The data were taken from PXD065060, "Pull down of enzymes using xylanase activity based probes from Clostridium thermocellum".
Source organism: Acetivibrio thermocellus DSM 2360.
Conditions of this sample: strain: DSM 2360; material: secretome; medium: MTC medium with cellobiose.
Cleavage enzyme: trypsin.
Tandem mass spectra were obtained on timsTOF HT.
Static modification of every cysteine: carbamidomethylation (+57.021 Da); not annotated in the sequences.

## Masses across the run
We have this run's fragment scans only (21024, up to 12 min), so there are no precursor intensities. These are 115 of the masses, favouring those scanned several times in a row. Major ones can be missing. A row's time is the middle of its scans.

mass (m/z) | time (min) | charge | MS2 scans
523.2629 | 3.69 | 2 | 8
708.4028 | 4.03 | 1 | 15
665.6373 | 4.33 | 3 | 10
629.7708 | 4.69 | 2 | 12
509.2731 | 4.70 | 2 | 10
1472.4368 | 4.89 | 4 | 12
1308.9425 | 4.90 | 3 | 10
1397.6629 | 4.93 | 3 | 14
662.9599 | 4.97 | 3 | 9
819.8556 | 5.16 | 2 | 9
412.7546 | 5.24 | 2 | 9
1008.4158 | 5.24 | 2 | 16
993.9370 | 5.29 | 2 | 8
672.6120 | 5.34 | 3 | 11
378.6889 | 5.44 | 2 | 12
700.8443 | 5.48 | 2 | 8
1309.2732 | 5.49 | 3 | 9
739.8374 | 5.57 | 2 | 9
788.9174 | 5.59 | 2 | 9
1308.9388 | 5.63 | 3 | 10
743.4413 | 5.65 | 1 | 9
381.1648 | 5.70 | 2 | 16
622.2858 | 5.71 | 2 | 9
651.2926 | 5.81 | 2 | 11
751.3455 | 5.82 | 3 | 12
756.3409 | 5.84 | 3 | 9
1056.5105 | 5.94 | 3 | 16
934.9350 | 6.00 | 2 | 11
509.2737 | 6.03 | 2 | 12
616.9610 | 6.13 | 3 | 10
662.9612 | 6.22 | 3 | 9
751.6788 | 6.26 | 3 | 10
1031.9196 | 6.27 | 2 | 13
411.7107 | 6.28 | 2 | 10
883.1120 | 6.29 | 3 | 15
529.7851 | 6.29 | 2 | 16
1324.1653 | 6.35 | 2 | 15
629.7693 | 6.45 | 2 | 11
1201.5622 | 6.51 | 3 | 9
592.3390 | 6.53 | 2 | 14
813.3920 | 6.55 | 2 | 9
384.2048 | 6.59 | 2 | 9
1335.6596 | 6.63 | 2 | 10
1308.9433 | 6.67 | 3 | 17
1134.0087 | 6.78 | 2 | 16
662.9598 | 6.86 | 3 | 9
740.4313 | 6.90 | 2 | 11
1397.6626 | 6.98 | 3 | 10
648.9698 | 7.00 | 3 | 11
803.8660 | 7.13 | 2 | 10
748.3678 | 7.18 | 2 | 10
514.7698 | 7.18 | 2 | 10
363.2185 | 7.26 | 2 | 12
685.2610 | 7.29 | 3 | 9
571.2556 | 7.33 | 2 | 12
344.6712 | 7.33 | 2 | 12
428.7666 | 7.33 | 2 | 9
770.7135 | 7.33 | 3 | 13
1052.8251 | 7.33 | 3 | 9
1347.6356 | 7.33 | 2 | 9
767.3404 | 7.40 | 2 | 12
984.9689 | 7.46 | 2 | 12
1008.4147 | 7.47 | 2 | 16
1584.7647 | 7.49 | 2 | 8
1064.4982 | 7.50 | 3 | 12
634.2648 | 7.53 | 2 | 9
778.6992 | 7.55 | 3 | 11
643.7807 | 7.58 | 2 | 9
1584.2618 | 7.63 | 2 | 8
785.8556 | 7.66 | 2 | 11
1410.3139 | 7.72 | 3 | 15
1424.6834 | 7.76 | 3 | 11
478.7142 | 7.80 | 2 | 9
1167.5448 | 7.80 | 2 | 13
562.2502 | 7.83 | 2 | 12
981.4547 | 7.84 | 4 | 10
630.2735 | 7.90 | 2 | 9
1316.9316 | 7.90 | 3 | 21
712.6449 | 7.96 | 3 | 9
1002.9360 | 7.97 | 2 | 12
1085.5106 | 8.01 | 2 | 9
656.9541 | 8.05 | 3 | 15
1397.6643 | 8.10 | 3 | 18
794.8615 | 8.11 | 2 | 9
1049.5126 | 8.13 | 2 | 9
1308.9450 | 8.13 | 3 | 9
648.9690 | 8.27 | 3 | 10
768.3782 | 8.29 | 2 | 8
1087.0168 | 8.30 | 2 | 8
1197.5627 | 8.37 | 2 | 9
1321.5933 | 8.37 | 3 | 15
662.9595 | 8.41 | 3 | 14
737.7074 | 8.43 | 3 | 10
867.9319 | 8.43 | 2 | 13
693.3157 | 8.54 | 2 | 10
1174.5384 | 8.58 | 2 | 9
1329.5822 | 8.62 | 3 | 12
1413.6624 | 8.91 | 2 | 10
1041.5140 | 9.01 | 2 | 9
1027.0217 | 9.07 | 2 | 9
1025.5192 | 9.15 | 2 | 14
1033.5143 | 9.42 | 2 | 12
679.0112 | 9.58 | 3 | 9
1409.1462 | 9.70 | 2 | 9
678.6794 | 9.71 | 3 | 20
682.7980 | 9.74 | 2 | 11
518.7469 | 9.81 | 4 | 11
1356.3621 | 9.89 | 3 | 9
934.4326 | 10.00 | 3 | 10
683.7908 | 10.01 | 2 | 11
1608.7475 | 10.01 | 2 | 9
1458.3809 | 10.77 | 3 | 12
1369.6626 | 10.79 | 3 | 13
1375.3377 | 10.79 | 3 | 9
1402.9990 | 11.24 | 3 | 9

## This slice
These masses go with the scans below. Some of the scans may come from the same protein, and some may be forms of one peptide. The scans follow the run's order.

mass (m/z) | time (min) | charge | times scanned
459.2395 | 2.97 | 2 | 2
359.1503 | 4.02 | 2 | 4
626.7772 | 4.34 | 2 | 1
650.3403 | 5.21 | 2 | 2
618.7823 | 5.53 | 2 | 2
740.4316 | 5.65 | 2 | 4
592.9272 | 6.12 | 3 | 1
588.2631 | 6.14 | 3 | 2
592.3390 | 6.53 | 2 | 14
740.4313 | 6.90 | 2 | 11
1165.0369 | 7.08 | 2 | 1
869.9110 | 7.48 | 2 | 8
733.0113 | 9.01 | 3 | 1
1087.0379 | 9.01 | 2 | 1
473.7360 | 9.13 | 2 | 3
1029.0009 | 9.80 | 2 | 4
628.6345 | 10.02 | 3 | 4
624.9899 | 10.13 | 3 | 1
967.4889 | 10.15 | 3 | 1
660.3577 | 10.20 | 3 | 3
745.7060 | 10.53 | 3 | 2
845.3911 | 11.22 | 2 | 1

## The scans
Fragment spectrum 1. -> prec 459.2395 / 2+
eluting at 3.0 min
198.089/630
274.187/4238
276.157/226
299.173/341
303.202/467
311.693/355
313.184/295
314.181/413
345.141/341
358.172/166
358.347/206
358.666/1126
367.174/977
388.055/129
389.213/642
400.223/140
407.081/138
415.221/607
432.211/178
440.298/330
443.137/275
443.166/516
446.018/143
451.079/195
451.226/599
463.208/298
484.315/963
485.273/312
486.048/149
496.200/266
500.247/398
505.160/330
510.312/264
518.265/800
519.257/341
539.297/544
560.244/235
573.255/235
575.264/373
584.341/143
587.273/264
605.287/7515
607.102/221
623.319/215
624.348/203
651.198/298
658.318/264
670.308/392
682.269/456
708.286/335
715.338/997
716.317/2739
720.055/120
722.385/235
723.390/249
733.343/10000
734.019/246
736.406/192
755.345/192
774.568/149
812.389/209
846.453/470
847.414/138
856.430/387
Assignments:
ion	m/z
y2 +VR	274.19
y3 +D	389.21
y4 +E	518.27
y5 +S	605.29
y6 +Q	733.34
y6^2	367.17
b3 +ALQ	313.18
b4 +S	400.22
y4-H2O	500.25
y5-H2O	587.27
y6-H2O	715.34
y6-NH3	716.32
y6-H2O^2	358.17
y6-NH3^2	358.67
internal QSE	345.14
First choice: ALQSEDVR (0.99)
From: Lipoprotein (Cthe_1555, A3DFQ2)

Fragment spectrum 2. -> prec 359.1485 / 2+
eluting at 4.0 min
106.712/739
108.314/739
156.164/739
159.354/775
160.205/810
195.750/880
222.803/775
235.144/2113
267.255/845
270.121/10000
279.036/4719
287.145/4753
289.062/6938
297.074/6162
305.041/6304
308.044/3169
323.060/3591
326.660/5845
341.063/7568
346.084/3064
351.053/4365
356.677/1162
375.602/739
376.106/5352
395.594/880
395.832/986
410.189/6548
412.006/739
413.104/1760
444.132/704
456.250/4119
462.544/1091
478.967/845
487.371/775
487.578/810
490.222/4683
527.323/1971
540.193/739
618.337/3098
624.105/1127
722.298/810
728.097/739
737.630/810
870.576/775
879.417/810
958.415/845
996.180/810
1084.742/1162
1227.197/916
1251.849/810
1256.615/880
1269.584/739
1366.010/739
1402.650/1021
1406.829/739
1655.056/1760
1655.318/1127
Assignments: nothing assigned
First choice: unidentified

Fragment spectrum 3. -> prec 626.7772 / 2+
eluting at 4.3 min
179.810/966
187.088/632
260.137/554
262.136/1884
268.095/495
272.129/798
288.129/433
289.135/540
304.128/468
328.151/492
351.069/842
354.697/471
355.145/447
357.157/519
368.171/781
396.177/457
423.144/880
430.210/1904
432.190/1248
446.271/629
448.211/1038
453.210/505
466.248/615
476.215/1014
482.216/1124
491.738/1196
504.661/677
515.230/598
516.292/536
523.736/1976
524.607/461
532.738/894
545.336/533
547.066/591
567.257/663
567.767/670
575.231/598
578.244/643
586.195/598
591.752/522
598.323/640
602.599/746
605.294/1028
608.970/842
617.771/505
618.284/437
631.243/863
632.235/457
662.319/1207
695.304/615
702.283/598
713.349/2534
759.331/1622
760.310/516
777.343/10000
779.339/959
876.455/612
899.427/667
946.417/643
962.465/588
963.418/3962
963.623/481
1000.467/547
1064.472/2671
Assignments:
ion	m/z
y2 +DK	262.14
y5 +PM(ox)V	605.29
y6 +G	662.32
y7 +N(deam)	777.34
y8 +W	963.42
y8^2	482.22
y9 +T	1064.47
y9^2	532.74
b4	476.22
y7-CH4SO	713.35
y7-H2O	759.33
y7-NH3	760.31
y8-CH4SO	899.43
y9-CH4SO	1000.47
y9-H2O^2	523.74
y10-H2O^2	567.26
b3-H2O	272.13
b6-NH3	631.24
precursor-H2O^2	617.77
First choice: TSTWN(deam)GPM(ox)VDK (0.90) / TSTWN(deam)GP(ox)MVDK (0.10)
These differ only in where the modification sits.
From: Beta-xylanase (Cthe_1838, A3DGI0)

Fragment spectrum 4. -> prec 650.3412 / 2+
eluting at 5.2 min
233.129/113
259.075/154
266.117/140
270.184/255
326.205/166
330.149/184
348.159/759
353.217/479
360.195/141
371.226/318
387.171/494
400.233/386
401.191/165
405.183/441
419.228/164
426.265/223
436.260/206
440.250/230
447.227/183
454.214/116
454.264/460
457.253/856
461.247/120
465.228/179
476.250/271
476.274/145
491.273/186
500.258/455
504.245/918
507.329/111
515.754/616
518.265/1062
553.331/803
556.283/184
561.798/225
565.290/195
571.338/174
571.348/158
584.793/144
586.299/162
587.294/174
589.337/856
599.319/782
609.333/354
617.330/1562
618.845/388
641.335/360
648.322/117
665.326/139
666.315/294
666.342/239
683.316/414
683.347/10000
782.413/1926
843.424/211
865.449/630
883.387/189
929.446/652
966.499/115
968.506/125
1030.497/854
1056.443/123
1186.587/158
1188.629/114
Assignments:
ion	m/z
y4	400.23
y5 +G	457.25
y6 +E	586.30
y7 +P	683.35
y8 +V	782.41
y9 +M(ox)	929.45
y9^2	465.23
y10 +T	1030.50
y10^2	515.75
y11^2 +V	565.29
y12 +G	1186.59
b3 +IGV	270.18
b4 +T	371.23
b5 +M(ox)	518.27
b6 +V	617.33
b8 +PE	843.42
y7-H2O	665.33
y7-NH3	666.32
y9-CH4SO	865.45
y10-CH4SO	966.50
y11-H2O^2	556.28
y12-H2O^2	584.79
b4-H2O	353.22
b5-CH4SO	454.26
b5-H2O	500.26
b6-CH4SO	553.33
b6-H2O	599.32
a6	589.34
precursor-H2O^2	641.34
internal VTM(ox)-H2O	330.15
internal VTM(ox)	348.16
internal GVTM(ox)	405.18
internal VTM(ox)V	447.23
First choice: IGVTM(ox)VPEGPAGR (0.99)
From: Extracellular solute-binding protein family 1 (Cthe_1020, A3DE73)

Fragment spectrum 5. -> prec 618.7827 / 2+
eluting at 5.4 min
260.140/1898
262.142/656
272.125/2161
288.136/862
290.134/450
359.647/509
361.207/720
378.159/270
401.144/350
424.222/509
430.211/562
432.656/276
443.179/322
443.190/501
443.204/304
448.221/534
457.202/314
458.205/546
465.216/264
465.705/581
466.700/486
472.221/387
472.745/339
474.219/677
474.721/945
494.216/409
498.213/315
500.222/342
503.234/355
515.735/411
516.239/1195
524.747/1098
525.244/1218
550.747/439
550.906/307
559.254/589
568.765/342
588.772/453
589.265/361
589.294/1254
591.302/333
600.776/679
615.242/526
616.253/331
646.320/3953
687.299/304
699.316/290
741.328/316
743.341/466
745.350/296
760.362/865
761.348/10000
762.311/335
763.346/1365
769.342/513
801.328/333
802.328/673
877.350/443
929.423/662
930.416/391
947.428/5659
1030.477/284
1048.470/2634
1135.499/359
Compared with scan 3, this peptide measures about 15.99 Da lighter. The peaks in common include that scan's y2. Moved by the same mass, divided by the ion's charge: that scan's y5 to 589.29, y6 to 646.32, y7 to 761.35, y8 to 947.43, y8^2 to 474.22.
Assignments:
ion	m/z
y2 +DK	262.14
y3 +V	361.21
y5 +PM	589.29
y6 +G	646.32
y7 +N(deam)	761.35
y8 +W	947.43
y8^2	474.22
y9 +T	1048.47
y9^2	524.75
y10 +S	1135.50
b3 +TST	290.13
y7-H2O	743.34
y8-H2O	929.42
y8-NH3	930.42
y8-H2O^2	465.22
y8-NH3^2	465.71
y9-H2O	1030.48
y9-H2O^2	515.74
y9-NH3^2	516.24
y10-H2O^2	559.25
b3-H2O	272.13
b4-H2O	458.21
internal TW-CO	260.14
internal TW	288.14
First choice: TSTWN(deam)GPMVDK (0.99)
From: Beta-xylanase (Cthe_1838, A3DGI0)

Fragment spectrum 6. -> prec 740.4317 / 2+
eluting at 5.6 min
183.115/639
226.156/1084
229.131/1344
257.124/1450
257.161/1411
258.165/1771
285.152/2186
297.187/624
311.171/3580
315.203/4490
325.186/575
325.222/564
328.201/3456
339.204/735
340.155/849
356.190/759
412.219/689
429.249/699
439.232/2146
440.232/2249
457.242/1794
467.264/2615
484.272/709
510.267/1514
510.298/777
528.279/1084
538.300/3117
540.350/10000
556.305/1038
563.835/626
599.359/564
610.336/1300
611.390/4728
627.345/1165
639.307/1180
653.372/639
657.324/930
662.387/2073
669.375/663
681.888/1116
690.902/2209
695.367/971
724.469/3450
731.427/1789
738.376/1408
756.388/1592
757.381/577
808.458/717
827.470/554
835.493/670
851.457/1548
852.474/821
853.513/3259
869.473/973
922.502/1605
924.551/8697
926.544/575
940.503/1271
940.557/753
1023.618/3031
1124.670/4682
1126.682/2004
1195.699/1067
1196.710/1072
Assignments:
ion	m/z
y3 +PAK	315.20
y5 +PK	540.35
y6 +A	611.39
y7 +L	724.47
y8 +E	853.51
y9 +A	924.55
y10 +V	1023.62
y11 +T	1124.67
y12 +A	1195.70
y14^2 +GA	662.39
y15^2 +G	690.90
b4	285.15
b5 +A	356.19
b6 +T	457.24
b7 +V	556.31
b8 +A	627.35
b9 +E	756.39
b10 +L	869.47
b11 +A	940.50
y8-H2O	835.49
y14-H2O^2	653.37
y15-H2O^2	681.89
b6-H2O	439.23
b7-H2O	538.30
b9-H2O	738.38
b10-H2O	851.46
b11-H2O	922.50
a4	257.16
precursor-H2O^2	731.43
internal PK	226.16
internal GGAA	257.12
y12 isotope	1196.71
First choice: VGGAATVAELAPKPAK (0.99)
From: Beta-xylanase (Cthe_1838, A3DGI0)

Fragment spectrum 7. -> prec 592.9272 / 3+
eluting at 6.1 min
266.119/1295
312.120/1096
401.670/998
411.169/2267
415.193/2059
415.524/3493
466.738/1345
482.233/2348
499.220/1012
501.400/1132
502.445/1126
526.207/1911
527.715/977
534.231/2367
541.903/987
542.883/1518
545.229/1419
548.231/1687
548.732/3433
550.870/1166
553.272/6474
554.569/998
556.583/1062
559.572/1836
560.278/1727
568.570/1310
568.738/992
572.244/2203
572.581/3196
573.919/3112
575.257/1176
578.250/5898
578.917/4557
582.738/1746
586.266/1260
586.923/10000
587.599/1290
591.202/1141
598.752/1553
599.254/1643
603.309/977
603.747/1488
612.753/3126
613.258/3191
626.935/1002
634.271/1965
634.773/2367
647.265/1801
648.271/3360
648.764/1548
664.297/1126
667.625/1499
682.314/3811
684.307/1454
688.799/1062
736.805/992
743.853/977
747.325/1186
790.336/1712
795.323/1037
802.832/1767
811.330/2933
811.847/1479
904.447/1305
Assignments:
ion	m/z
y4	482.23
y5 +A	553.27
y6 +E	682.31
y9^2 +TTE(ca)	526.21
y10^2 +L	582.74
y11^2 +E	647.27
y13^2 +TV	747.33
y14^2 +E	811.85
y15^3 +P	573.92
y6-H2O	664.30
y14-H2O^2	802.83
precursor-H2O^3	586.92
First choice: GPETVELTTEEAYSGR and a calcium ion in place of two protons (+37.947 Da), position not fixed by the fragments (0.90)
From: Beta-xylanase (Cthe_1838, A3DGI0)

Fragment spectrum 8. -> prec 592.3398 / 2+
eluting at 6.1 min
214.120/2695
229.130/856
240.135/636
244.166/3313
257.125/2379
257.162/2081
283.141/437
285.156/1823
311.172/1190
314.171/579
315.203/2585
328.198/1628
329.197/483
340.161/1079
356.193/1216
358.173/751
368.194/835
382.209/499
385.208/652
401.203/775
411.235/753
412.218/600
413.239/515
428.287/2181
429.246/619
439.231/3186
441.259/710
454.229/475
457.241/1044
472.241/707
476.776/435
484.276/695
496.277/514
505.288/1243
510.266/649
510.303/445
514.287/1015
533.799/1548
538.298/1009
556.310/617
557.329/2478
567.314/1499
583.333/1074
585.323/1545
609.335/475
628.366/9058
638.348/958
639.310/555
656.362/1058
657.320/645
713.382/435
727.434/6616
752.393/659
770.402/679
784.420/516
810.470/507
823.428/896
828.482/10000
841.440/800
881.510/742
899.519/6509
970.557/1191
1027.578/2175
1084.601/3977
Relative to scan 6, the neutral mass is about 296.18 Da lighter. The peaks in common include that scan's b4, b5, b6 and b7. Shifted by that mass: that scan's y5 to 244.17 (y2 here), y6 to 315.20 (y3 here), y7 to 428.29 (y4 here), y8 to 557.33 (y5 here), y9 to 628.37 (y6 here).
Assignments:
ion	m/z
y2 +PK	244.17
y3 +A	315.20
y4 +L	428.29
y5 +E	557.33
y6 +A	628.37
y7 +V	727.43
y8 +T	828.48
y9 +A	899.52
y10 +A	970.56
y11 +G	1027.58
y12 +G	1084.60
b3 +VGG	214.12
b4 +A	285.16
b5 +A	356.19
b6 +T	457.24
b7 +V	556.31
y8-H2O	810.47
y9-H2O	881.51
y9-H2O^2	441.26
y10-H2O^2	476.78
y11-H2O^2	505.29
y12-H2O^2	533.80
b6-H2O	439.23
b7-H2O	538.30
b8-H2O	609.34
a4	257.16
a5	328.20
a6	429.25
precursor-H2O^2	583.33
internal GGAA	257.13
internal AEL	314.17
internal AELA	385.21
internal TVAE	401.20
internal VAEL	413.24
First choice: VGGAATVAELAPK (0.99)
From: Beta-xylanase (Cthe_1838, A3DGI0)

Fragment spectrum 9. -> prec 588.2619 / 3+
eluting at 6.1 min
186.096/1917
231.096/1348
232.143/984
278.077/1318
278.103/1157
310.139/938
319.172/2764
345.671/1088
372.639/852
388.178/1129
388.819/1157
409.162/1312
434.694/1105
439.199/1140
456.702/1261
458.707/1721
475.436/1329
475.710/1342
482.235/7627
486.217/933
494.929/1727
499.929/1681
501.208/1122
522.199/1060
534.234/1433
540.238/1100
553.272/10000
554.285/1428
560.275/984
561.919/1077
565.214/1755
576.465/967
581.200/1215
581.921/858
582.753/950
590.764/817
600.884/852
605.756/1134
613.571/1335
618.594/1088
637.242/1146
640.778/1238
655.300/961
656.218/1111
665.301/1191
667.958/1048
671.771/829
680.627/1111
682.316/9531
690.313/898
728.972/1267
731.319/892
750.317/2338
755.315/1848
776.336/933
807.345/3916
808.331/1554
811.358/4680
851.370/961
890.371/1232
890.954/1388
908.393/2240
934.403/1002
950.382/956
Against scan 7, this peptide measures about 14.00 Da lighter. The peaks in common include scan 7's y4, y5 and y6.
Assignments:
ion	m/z
y2 +GR	232.14
y3 +S	319.17
y4 +Y	482.24
y5 +A	553.27
y6 +E	682.32
y7 +E	811.36
y8^2 +T	456.70
b6	637.24
b7 +L	750.32
b8 +T	851.37
b9-H2O	934.40
First choice: GPETVELTTEEAYSGR with an aluminium ion in place of three protons (+23.958 Da) (unlocalised) (0.90)
From: Beta-xylanase (Cthe_1838, A3DGI0)

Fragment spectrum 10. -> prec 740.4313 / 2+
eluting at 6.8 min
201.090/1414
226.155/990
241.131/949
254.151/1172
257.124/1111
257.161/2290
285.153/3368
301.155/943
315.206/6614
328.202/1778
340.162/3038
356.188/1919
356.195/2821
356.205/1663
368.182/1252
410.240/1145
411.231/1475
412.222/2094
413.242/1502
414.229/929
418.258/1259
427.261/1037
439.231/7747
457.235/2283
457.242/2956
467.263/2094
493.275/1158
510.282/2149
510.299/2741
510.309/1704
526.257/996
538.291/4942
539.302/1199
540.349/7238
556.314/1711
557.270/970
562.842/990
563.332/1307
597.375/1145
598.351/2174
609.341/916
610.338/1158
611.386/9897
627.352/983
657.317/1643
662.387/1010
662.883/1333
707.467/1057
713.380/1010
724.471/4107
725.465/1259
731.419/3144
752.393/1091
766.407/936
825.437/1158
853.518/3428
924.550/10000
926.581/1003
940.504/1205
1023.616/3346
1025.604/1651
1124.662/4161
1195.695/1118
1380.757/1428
Same precursor as scan 6. The peaks in common include scan 6's y6, y7, y8, y9, y10, y11, y12 and y14^2.
Assignments:
ion	m/z
y3 +PAK	315.21
y5 +PK	540.35
y6 +A	611.39
y7 +L	724.47
y8 +E	853.52
y8^2	427.26
y9 +A	924.55
y10 +V	1023.62
y11 +T	1124.66
y11^2	562.84
y12 +A	1195.70
y12^2	598.35
y14^2 +GA	662.39
b4	285.15
b5 +A	356.20
b6 +T	457.24
b7 +V	556.31
b8 +A	627.35
b11 +ELA	940.50
y8-H2O^2	418.26
b6-H2O	439.23
b7-H2O	538.29
b8-H2O	609.34
a4	257.16
precursor-H2O^2	731.42
internal PK	226.16
internal GGAA	257.12
internal VAEL	413.24
y14^2 isotope	662.88
First choice: VGGAATVAELAPKPAK (0.99)
From: Beta-xylanase (Cthe_1838, A3DGI0)

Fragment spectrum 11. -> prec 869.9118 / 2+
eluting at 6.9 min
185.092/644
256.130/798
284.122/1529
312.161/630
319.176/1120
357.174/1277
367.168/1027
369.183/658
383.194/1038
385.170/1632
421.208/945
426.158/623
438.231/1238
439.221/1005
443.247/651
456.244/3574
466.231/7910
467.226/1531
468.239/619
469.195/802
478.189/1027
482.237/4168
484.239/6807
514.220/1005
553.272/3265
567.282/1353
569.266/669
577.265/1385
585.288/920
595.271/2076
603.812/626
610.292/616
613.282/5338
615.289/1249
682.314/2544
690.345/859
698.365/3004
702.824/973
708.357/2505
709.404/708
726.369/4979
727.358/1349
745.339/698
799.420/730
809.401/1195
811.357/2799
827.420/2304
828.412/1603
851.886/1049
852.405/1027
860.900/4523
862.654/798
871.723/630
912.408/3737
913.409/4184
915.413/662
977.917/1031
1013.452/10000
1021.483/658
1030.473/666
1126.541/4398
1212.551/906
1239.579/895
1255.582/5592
Relative to scan 9, this peptide measures about 23.95 Da lighter. The peaks in common include that scan's y3, y4, y5, y6 and y7. Shifted by that mass: that scan's b6 to 613.28, b7 to 726.37, b8 to 827.42.
Assignments:
ion	m/z
y3 +SGR	319.18
y4 +Y	482.24
y5 +A	553.27
y6 +E	682.31
y7 +E	811.36
y8 +T	912.41
y9 +T	1013.45
y10 +L	1126.54
y11 +E	1255.58
b3 +GPE	284.12
b4 +T	385.17
b5 +V	484.24
b6 +E	613.28
b7 +L	726.37
b8 +T	827.42
b4-H2O	367.17
b5-H2O	466.23
b6-H2O	595.27
b7-H2O	708.36
b8-H2O	809.40
b12-H2O	1239.58
a3	256.13
a4	357.17
a5	456.24
a6	585.29
a8	799.42
precursor-H2O^2	860.90
internal TVEL	443.25
y8 isotope	913.41
First choice: GPETVELTTEEAYSGR (0.98)
From: Beta-xylanase (Cthe_1838, A3DGI0)

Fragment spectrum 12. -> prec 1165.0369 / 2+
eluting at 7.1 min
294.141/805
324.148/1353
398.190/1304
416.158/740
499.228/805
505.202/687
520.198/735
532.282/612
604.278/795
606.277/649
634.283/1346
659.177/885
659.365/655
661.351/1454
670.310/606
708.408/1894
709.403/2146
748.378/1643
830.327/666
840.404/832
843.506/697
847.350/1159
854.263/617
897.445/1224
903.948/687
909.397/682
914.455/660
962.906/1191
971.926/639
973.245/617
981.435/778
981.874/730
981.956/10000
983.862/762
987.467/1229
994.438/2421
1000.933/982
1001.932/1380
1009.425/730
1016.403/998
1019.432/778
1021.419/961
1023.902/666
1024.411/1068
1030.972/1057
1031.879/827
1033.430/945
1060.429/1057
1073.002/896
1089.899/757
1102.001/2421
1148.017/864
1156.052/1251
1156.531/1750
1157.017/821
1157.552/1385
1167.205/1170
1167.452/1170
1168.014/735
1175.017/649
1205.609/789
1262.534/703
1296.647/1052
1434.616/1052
Assignments:
ion	m/z
y6	661.35
y7 +S	748.38
y12	1296.65
b6	505.20
b7 +V	604.28
b9 +NE	847.35
b11 +EG	1033.43
b13 +TQ	1262.53
b15 +AT	1434.62
b9-NH3	830.33
b11-NH3	1016.40
precursor-NH3^2	1156.53
First choice: GAGGDFVNEEGTQATFSSENALK (0.85) / another sequence or form (0.15)
From: Extracellular solute-binding protein family 1 (Cthe_1020, A3DE73)

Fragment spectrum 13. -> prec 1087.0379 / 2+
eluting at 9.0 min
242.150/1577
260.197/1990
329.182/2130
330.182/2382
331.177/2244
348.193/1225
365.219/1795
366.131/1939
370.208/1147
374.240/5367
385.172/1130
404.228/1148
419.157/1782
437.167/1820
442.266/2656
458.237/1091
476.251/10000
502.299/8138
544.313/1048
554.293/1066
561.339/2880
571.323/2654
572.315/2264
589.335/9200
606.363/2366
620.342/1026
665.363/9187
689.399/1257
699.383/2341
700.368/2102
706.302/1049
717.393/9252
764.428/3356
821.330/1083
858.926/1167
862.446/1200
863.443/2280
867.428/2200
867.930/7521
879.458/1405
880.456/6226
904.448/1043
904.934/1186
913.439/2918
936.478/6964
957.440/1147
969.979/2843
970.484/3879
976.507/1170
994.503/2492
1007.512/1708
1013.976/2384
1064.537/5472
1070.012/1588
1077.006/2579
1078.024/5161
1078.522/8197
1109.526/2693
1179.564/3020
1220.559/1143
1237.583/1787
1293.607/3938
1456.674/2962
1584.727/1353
Assignments:
ion	m/z
y2 +IK	260.20
y3 +N	374.24
y4 +Q	502.30
y5 +Y	665.36
y6 +V	764.43
y7 +D	879.46
y8 +G	936.48
y9 +A	1007.51
y10 +G	1064.54
y11 +D	1179.56
y12 +N	1293.61
y13 +Y	1456.67
y14 +Q	1584.73
y16^2 +QL	913.44
y17^2 +L	969.98
b3 +FSL	348.19
b4 +Q	476.25
b5 +L	589.34
b6 +Q	717.39
b7 +Y	880.46
b8 +N	994.50
b9 +D	1109.53
b11 +GA	1237.58
y16-NH3^2	904.93
b3-H2O	330.18
b4-H2O	458.24
b5-H2O	571.32
b6-H2O	699.38
b6-NH3	700.37
b7-H2O	862.45
b11-NH3	1220.56
a5	561.34
a6	689.40
precursor-H2O^2	1078.02
precursor-NH3^2	1078.52
internal LQ	242.15
internal SLQ	329.18
internal QLQ	370.21
internal SLQL	442.27
y17^2 isotope	970.48
First choice: FSLQLQYNDGAGDVYQNIK (0.99)
From: Beta-xylanase (Cthe_1838, A3DGI0)

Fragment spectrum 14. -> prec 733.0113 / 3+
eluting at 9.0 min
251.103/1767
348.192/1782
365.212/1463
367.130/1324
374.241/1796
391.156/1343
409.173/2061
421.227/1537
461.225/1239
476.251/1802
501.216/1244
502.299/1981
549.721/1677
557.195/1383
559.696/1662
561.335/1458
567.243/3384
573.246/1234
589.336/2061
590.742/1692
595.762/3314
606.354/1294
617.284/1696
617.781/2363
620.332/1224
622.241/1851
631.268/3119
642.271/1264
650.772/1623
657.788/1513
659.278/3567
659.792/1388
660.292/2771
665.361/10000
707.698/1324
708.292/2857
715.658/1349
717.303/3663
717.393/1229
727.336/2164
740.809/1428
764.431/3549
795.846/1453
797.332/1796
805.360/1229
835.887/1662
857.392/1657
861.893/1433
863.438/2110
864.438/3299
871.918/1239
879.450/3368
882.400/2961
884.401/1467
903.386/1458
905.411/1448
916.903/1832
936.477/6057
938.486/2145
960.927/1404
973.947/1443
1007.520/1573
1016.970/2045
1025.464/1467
Relative to scan 13, the neutral mass is about 23.95 Da heavier. Shared peaks include scan 13's b6, y3, y4, y5, y6, y7, y8 and y9.
Assignments:
ion	m/z
y3 +NIK	374.24
y4 +Q	502.30
y5 +Y	665.36
y6 +V	764.43
y7 +D	879.45
y8 +G	936.48
y9 +A	1007.52
y12^2 +ND(al)G	659.28
y13^2 +Y	740.81
y16^3 +QLQ	617.28
y18^2 +SL	1025.46
b3 +FSL	348.19
b4 +Q	476.25
b5 +L	589.34
b6 +Q	717.39
y12-NH3^2	650.77
y14-H2O^2	795.85
y16-NH3^2	916.90
y18-NH3^2	1016.97
b7-NH3	863.44
a5	561.34
precursor-NH3^3	727.34
First choice: FSLQLQYNDGAGDVYQNIK + an aluminium ion in place of three protons (+23.958 Da) (site open) (0.90)
From: Beta-xylanase (Cthe_1838, A3DGI0)

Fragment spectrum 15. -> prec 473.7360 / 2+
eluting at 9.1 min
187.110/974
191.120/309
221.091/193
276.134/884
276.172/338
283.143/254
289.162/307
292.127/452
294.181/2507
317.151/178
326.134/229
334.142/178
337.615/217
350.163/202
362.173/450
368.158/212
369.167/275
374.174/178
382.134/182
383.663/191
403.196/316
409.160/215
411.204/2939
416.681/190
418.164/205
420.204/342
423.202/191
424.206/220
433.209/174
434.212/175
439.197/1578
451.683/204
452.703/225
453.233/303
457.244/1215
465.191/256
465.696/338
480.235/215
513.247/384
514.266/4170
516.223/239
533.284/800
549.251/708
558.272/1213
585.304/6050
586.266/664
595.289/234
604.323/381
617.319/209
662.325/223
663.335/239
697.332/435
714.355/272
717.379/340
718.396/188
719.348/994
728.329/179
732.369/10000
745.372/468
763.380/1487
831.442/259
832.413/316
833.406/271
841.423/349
Assignments:
ion	m/z
y2 +FK	294.18
y3 +Y	457.24
y4 +G	514.27
y5 +A	585.30
y6 +F	732.37
y7 +V	831.44
b3 +DVF	362.17
b4 +A	433.21
y2-H2O	276.17
a2	187.11
internal GY	221.09
internal FAG	276.13
internal AGY	292.13
internal GYF	368.16
internal FAGY	439.20
First choice: DVFAGYFK (0.99)
From: Beta-xylanase (Cthe_1838, A3DGI0)

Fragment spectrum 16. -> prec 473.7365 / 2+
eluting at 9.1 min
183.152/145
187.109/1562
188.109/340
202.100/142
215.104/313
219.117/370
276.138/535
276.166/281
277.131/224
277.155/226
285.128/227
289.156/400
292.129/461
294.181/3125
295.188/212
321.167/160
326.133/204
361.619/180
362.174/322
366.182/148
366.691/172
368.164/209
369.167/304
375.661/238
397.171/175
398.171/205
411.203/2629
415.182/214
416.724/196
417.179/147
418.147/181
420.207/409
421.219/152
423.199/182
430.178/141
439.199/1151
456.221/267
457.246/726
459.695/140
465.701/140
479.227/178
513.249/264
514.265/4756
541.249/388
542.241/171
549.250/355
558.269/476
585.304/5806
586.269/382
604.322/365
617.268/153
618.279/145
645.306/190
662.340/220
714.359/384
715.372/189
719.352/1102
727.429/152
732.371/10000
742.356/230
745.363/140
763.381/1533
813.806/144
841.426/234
Same precursor as scan 15 and at about the same time. Shared peaks include that scan's b3, y2, y3, y4, y5 and y6.
Assignments:
ion	m/z
y2 +FK	294.18
y3 +Y	457.25
y4 +G	514.27
y5 +A	585.30
y6 +F	732.37
y6^2	366.69
b2 +DV	215.10
b3 +F	362.17
y2-NH3	277.16
a2	187.11
internal AGY	292.13
internal GYF	368.16
internal FAGY	439.20
First choice: DVFAGYFK (0.99)
From: Beta-xylanase (Cthe_1838, A3DGI0)

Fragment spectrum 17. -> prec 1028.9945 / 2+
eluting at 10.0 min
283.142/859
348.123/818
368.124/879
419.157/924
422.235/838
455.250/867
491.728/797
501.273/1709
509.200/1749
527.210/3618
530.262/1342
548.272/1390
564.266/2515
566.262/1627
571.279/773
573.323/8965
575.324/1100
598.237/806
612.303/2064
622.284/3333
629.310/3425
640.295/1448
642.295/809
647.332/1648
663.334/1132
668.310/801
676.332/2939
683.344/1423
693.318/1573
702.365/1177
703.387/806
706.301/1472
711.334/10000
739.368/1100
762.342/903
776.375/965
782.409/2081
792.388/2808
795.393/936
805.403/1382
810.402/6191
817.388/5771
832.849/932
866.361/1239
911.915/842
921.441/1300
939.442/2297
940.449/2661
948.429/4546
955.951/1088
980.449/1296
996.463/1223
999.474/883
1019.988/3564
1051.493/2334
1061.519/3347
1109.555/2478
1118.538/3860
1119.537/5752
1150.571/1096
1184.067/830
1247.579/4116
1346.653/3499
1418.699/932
Assignments:
ion	m/z
y5	573.32
y6 +E	702.37
y7 +D	817.39
y8 +M	948.43
y9 +L	1061.52
y10 +G	1118.54
y11 +E	1247.58
y12 +V	1346.65
b4	527.21
b5 +L	640.30
b6 +A	711.33
b7 +V	810.40
b8 +E	939.44
b9 +G	996.46
b10 +L	1109.56
b4-H2O	509.20
b5-H2O	622.28
b6-H2O	693.32
b7-H2O	792.39
b8-H2O	921.44
a2	283.14
a5	612.30
a7	782.41
precursor-H2O^2	1019.99
b8 isotope	940.45
First choice: FYSELAVEGLMDEPSLEK (0.99)
From: Extracellular solute-binding protein family 1 (Cthe_1020, A3DE73)

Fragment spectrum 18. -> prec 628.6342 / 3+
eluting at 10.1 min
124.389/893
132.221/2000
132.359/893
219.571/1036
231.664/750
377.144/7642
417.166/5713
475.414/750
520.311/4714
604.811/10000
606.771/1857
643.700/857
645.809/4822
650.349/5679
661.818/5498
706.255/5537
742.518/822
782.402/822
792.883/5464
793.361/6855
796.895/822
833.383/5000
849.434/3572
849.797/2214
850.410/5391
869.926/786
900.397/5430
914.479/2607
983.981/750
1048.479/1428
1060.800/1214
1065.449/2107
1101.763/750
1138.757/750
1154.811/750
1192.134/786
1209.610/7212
Assignments:
ion	m/z
y4	520.31
y7 +QHE	914.48
y9^2 +FF	604.81
y10^2 +N	661.82
y12^2 +DF	792.88
y13^2 +I	849.43
First choice: GEIDFNFFQHEPYLK (0.90)
From: Lipoprotein (Cthe_1555, A3DFQ2)

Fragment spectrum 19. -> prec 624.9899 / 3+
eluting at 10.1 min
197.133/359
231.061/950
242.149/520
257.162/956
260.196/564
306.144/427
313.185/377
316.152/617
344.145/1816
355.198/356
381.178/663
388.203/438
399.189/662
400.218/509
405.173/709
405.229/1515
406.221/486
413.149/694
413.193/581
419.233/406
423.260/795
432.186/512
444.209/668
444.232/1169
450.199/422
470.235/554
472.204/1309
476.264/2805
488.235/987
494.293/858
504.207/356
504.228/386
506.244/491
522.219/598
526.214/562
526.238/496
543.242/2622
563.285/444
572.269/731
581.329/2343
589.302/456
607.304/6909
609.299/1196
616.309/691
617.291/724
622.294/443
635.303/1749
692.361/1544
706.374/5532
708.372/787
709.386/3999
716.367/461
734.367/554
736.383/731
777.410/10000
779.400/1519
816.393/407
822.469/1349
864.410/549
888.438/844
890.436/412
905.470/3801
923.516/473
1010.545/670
Assignments:
ion	m/z
y2 +IK	260.20
y3 +Y	423.26
y4 +A	494.29
y5 +S	581.33
y6 +Q	709.39
y6^2	355.20
y7 +L	822.47
y8 +T	923.52
y9 +S	1010.55
b5	488.24
b6 +F	635.30
b7 +V	734.37
y6-NH3	692.36
b4-H2O	399.19
b6-H2O	617.29
b7-H2O	716.37
a6	607.30
a7	706.37
internal SAF	306.14
internal LQSA	400.22
internal QSAY	450.20
First choice: IDTSAFVESTLQSAYIK (0.99)
From: Extracellular solute-binding protein family 1 (Cthe_1020, A3DE73)

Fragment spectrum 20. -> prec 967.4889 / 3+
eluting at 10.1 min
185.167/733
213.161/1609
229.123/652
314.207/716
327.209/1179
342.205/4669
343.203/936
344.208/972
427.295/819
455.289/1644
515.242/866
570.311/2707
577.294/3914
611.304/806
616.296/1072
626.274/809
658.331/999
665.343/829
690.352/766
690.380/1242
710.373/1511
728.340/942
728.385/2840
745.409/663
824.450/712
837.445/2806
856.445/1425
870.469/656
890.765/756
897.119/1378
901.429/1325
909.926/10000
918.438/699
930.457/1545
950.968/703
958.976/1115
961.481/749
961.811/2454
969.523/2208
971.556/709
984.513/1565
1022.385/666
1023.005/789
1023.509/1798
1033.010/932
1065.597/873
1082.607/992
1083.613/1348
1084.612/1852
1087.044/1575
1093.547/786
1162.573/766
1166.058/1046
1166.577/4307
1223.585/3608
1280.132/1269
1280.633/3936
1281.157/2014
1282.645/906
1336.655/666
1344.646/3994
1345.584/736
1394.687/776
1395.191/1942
Assignments:
ion	m/z
y5	577.29
y6 +I	690.38
y7 +F	837.45
y8 +F	984.51
y15^2	909.93
y17^2 +II	1023.01
y18^2 +Q	1087.04
y20^2 +SA	1166.06
y21^2 +D	1223.59
y22^2 +L	1280.13
y23^2 +E	1344.65
b2 +IV	213.16
b3 +E	342.21
b4 +L	455.29
b5 +D	570.31
b7 +SA	728.39
b8 +Q	856.45
b9 +I	969.52
b10 +I	1082.61
b17^2	958.98
b20^2 +FFI	1162.57
y15-NH3^2	901.43
b7-H2O	710.37
b10-NH3	1065.60
b18-H2O^2	1023.51
a2	185.17
a3	314.21
precursor-H2O^3	961.48
precursor-NH3^3	961.81
First choice: IVELDSAQIIPTKDDYDFFITNTNK (0.99)
From: Lipoprotein (Cthe_1555, A3DFQ2)

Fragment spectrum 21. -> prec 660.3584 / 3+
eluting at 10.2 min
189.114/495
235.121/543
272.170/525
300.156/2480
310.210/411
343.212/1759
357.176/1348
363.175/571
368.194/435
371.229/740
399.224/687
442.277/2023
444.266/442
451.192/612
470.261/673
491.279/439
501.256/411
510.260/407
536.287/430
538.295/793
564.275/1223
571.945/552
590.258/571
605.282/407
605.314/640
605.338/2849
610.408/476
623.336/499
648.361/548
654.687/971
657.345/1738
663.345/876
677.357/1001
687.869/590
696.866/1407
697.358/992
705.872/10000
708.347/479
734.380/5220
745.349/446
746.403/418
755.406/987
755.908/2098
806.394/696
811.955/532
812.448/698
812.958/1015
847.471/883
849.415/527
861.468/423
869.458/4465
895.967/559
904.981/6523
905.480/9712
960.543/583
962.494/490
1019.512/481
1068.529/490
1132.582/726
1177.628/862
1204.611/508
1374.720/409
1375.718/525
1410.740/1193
Assignments:
ion	m/z
y2 +PR	272.17
y3 +A	343.21
y4 +V	442.28
y5 +Y	605.34
y6 +E	734.38
y7 +I	847.47
y8 +L	960.54
y11^2 +HSE	657.35
y12 +P	1410.74
y12^2	705.87
y13^2 +V	755.41
y14^2 +L	811.96
y15^2 +D	869.46
y16^2 +A	904.98
b4	357.18
b5 +L	470.26
b10	1019.51
b10^2	510.26
b11 +L	1132.58
b12^2 +I	623.34
b13 +E	1374.72
b13^2	687.87
y9-H2O^2	536.29
y12-H2O^2	696.87
y12-NH3^2	697.36
y13-H2O^2	746.40
y16-H2O^2	895.97
b7-H2O	648.36
b10-H2O^2	501.26
precursor-NH3^3	654.69
internal IAD	300.16
internal LVP	310.21
internal ADLV	399.22
internal PHSE	451.19
internal PHSEL	564.28
internal PHSELI	677.36
y16^2 isotope	905.48
b13 isotope	1375.72
First choice: GIADLVPHSELIEYVAPR (0.99)
From: Lipoprotein (Cthe_1555, A3DFQ2)

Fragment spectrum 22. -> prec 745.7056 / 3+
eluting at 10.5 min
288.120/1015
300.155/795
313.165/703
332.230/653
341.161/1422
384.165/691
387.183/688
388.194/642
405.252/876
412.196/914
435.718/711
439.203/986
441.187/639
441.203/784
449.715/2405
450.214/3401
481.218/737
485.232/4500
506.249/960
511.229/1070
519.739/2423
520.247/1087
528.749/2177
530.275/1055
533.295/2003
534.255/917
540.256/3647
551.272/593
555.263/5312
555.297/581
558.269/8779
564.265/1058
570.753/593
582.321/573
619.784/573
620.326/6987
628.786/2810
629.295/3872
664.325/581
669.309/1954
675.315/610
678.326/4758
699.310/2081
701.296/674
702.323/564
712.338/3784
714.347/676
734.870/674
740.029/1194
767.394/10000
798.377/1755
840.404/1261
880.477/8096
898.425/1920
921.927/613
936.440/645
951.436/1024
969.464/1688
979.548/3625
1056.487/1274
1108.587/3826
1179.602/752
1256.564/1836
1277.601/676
Assignments:
ion	m/z
y5	533.30
y6 +S	620.33
y7 +F	767.39
y8 +I	880.48
y9 +V	979.55
y10 +E	1108.59
b5	558.27
b7 +PG	712.34
b8 +W	898.43
b8^2	449.72
b9 +A	969.46
b9^2	485.23
b10 +S	1056.49
b10^2	528.75
b11^2 +A	564.27
b12 +E	1256.56
b12^2	628.79
b13^2 +V	678.33
b14^2 +I	734.87
b4-H2O	441.19
b5-H2O	540.26
b9-H2O	951.44
b10-H2O^2	519.74
b11-H2O^2	555.26
b12-H2O^2	619.78
b13-H2O^2	669.31
a5	530.28
precursor-NH3^3	740.03
internal SAE	288.12
internal AEV	300.16
internal PGW	341.16
internal PGWA	412.20
First choice: HYASVPGWASAEVIFSEGLSK (0.99)
From: Extracellular solute-binding protein family 1 (Cthe_1020, A3DE73)

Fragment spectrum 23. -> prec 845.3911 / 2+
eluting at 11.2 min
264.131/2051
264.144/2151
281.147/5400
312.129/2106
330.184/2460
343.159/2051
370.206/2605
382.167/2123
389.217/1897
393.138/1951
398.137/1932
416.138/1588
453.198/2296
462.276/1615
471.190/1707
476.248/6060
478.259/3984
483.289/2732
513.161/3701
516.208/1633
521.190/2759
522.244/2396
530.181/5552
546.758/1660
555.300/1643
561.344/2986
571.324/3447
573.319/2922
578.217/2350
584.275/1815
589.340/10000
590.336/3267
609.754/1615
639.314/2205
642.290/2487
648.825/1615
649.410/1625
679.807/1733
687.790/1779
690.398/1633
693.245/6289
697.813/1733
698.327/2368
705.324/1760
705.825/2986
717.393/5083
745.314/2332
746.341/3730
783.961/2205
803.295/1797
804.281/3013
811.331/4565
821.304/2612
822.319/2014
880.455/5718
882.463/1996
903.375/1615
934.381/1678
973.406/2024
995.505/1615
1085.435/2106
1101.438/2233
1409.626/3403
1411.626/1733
Compared with scan 13, this peptide measures about 483.29 Da lighter. Recurring here: that scan's b4, b5, b6 and b7. Shifted by that mass: that scan's y14 to 1101.44 (y10 here).
Assignments:
ion	m/z
y2 +VY	281.15
y4 +GD	453.20
y9	973.41
y10 +Q	1101.44
b4	476.25
b5 +L	589.34
b6 +Q	717.39
b7 +Y	880.46
b13	1409.63
b3-H2O	330.18
b5-H2O	571.32
internal AGDV	343.16
internal QLQ	370.21
internal YND	393.14
internal LQLQ	483.29
First choice: FSLQLQYNDGAGDVY (0.85) / another sequence or form (0.15)
From: Beta-xylanase (Cthe_1838, A3DGI0)

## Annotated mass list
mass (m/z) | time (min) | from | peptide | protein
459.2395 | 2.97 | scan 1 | ALQSEDVR | Lipoprotein (A3DFQ2)
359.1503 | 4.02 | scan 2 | unknown | -
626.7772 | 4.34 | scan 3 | TSTWN(deam)GPM(ox)VDK (site uncertain) | Beta-xylanase (A3DGI0)
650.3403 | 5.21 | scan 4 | IGVTM(ox)VPEGPAGR | Extracellular solute-binding protein family 1 (A3DE73)
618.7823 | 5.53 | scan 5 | TSTWN(deam)GPMVDK | Beta-xylanase (A3DGI0)
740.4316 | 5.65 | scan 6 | VGGAATVAELAPKPAK | Beta-xylanase (A3DGI0)
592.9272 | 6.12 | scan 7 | GPETVELTTEEAYSGR with a calcium ion in place of two protons (+37.947 Da); the site is not settled | Beta-xylanase (A3DGI0)
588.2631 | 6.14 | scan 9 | GPETVELTTEEAYSGR with an aluminium ion in place of three protons (+23.958 Da); the site is not settled | Beta-xylanase (A3DGI0)
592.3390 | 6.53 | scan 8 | VGGAATVAELAPK | Beta-xylanase (A3DGI0)
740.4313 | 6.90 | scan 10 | VGGAATVAELAPKPAK | Beta-xylanase (A3DGI0)
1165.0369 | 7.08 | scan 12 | GAGGDFVNEEGTQATFSSENALK | Extracellular solute-binding protein family 1 (A3DE73)
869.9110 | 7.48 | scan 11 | GPETVELTTEEAYSGR | Beta-xylanase (A3DGI0)
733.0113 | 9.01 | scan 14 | FSLQLQYNDGAGDVYQNIK plus an aluminium ion in place of three protons (+23.958 Da), site not determined | Beta-xylanase (A3DGI0)
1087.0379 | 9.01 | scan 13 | FSLQLQYNDGAGDVYQNIK | Beta-xylanase (A3DGI0)
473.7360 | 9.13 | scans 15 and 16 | DVFAGYFK | Beta-xylanase (A3DGI0)
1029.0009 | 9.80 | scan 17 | FYSELAVEGLMDEPSLEK | Extracellular solute-binding protein family 1 (A3DE73)
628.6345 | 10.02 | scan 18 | GEIDFNFFQHEPYLK | Lipoprotein (A3DFQ2)
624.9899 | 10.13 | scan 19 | IDTSAFVESTLQSAYIK | Extracellular solute-binding protein family 1 (A3DE73)
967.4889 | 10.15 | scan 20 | IVELDSAQIIPTKDDYDFFITNTNK | Lipoprotein (A3DFQ2)
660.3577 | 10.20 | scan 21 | GIADLVPHSELIEYVAPR | Lipoprotein (A3DFQ2)
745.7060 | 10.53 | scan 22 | HYASVPGWASAEVIFSEGLSK | Extracellular solute-binding protein family 1 (A3DE73)
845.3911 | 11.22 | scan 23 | FSLQLQYNDGAGDVY | Beta-xylanase (A3DGI0)

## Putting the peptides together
- Scans 1, 18, 20 and 21: 4 peptides of Lipoprotein (Cthe_1555, A3DFQ2). These scans cover residues 58-75, 101-115, 203-227 and 269-276 of its 294 residues.
- Scans 3, 5, 6, 7, 8, 9, 10, 11, 13, 14, 15, 16 and 23: 7 peptides of Beta-xylanase (Cthe_1838, A3DGI0). These scans cover residues 51-66, 75-85, 114-132 and 201-224 of its 619 residues.
- Scans 4, 12, 17, 19 and 22: 5 peptides of Extracellular solute-binding protein family 1 (Cthe_1020, A3DE73). These scans cover residues 134-150, 231-253, 257-274, 316-328 and 402-422 of its 459 residues.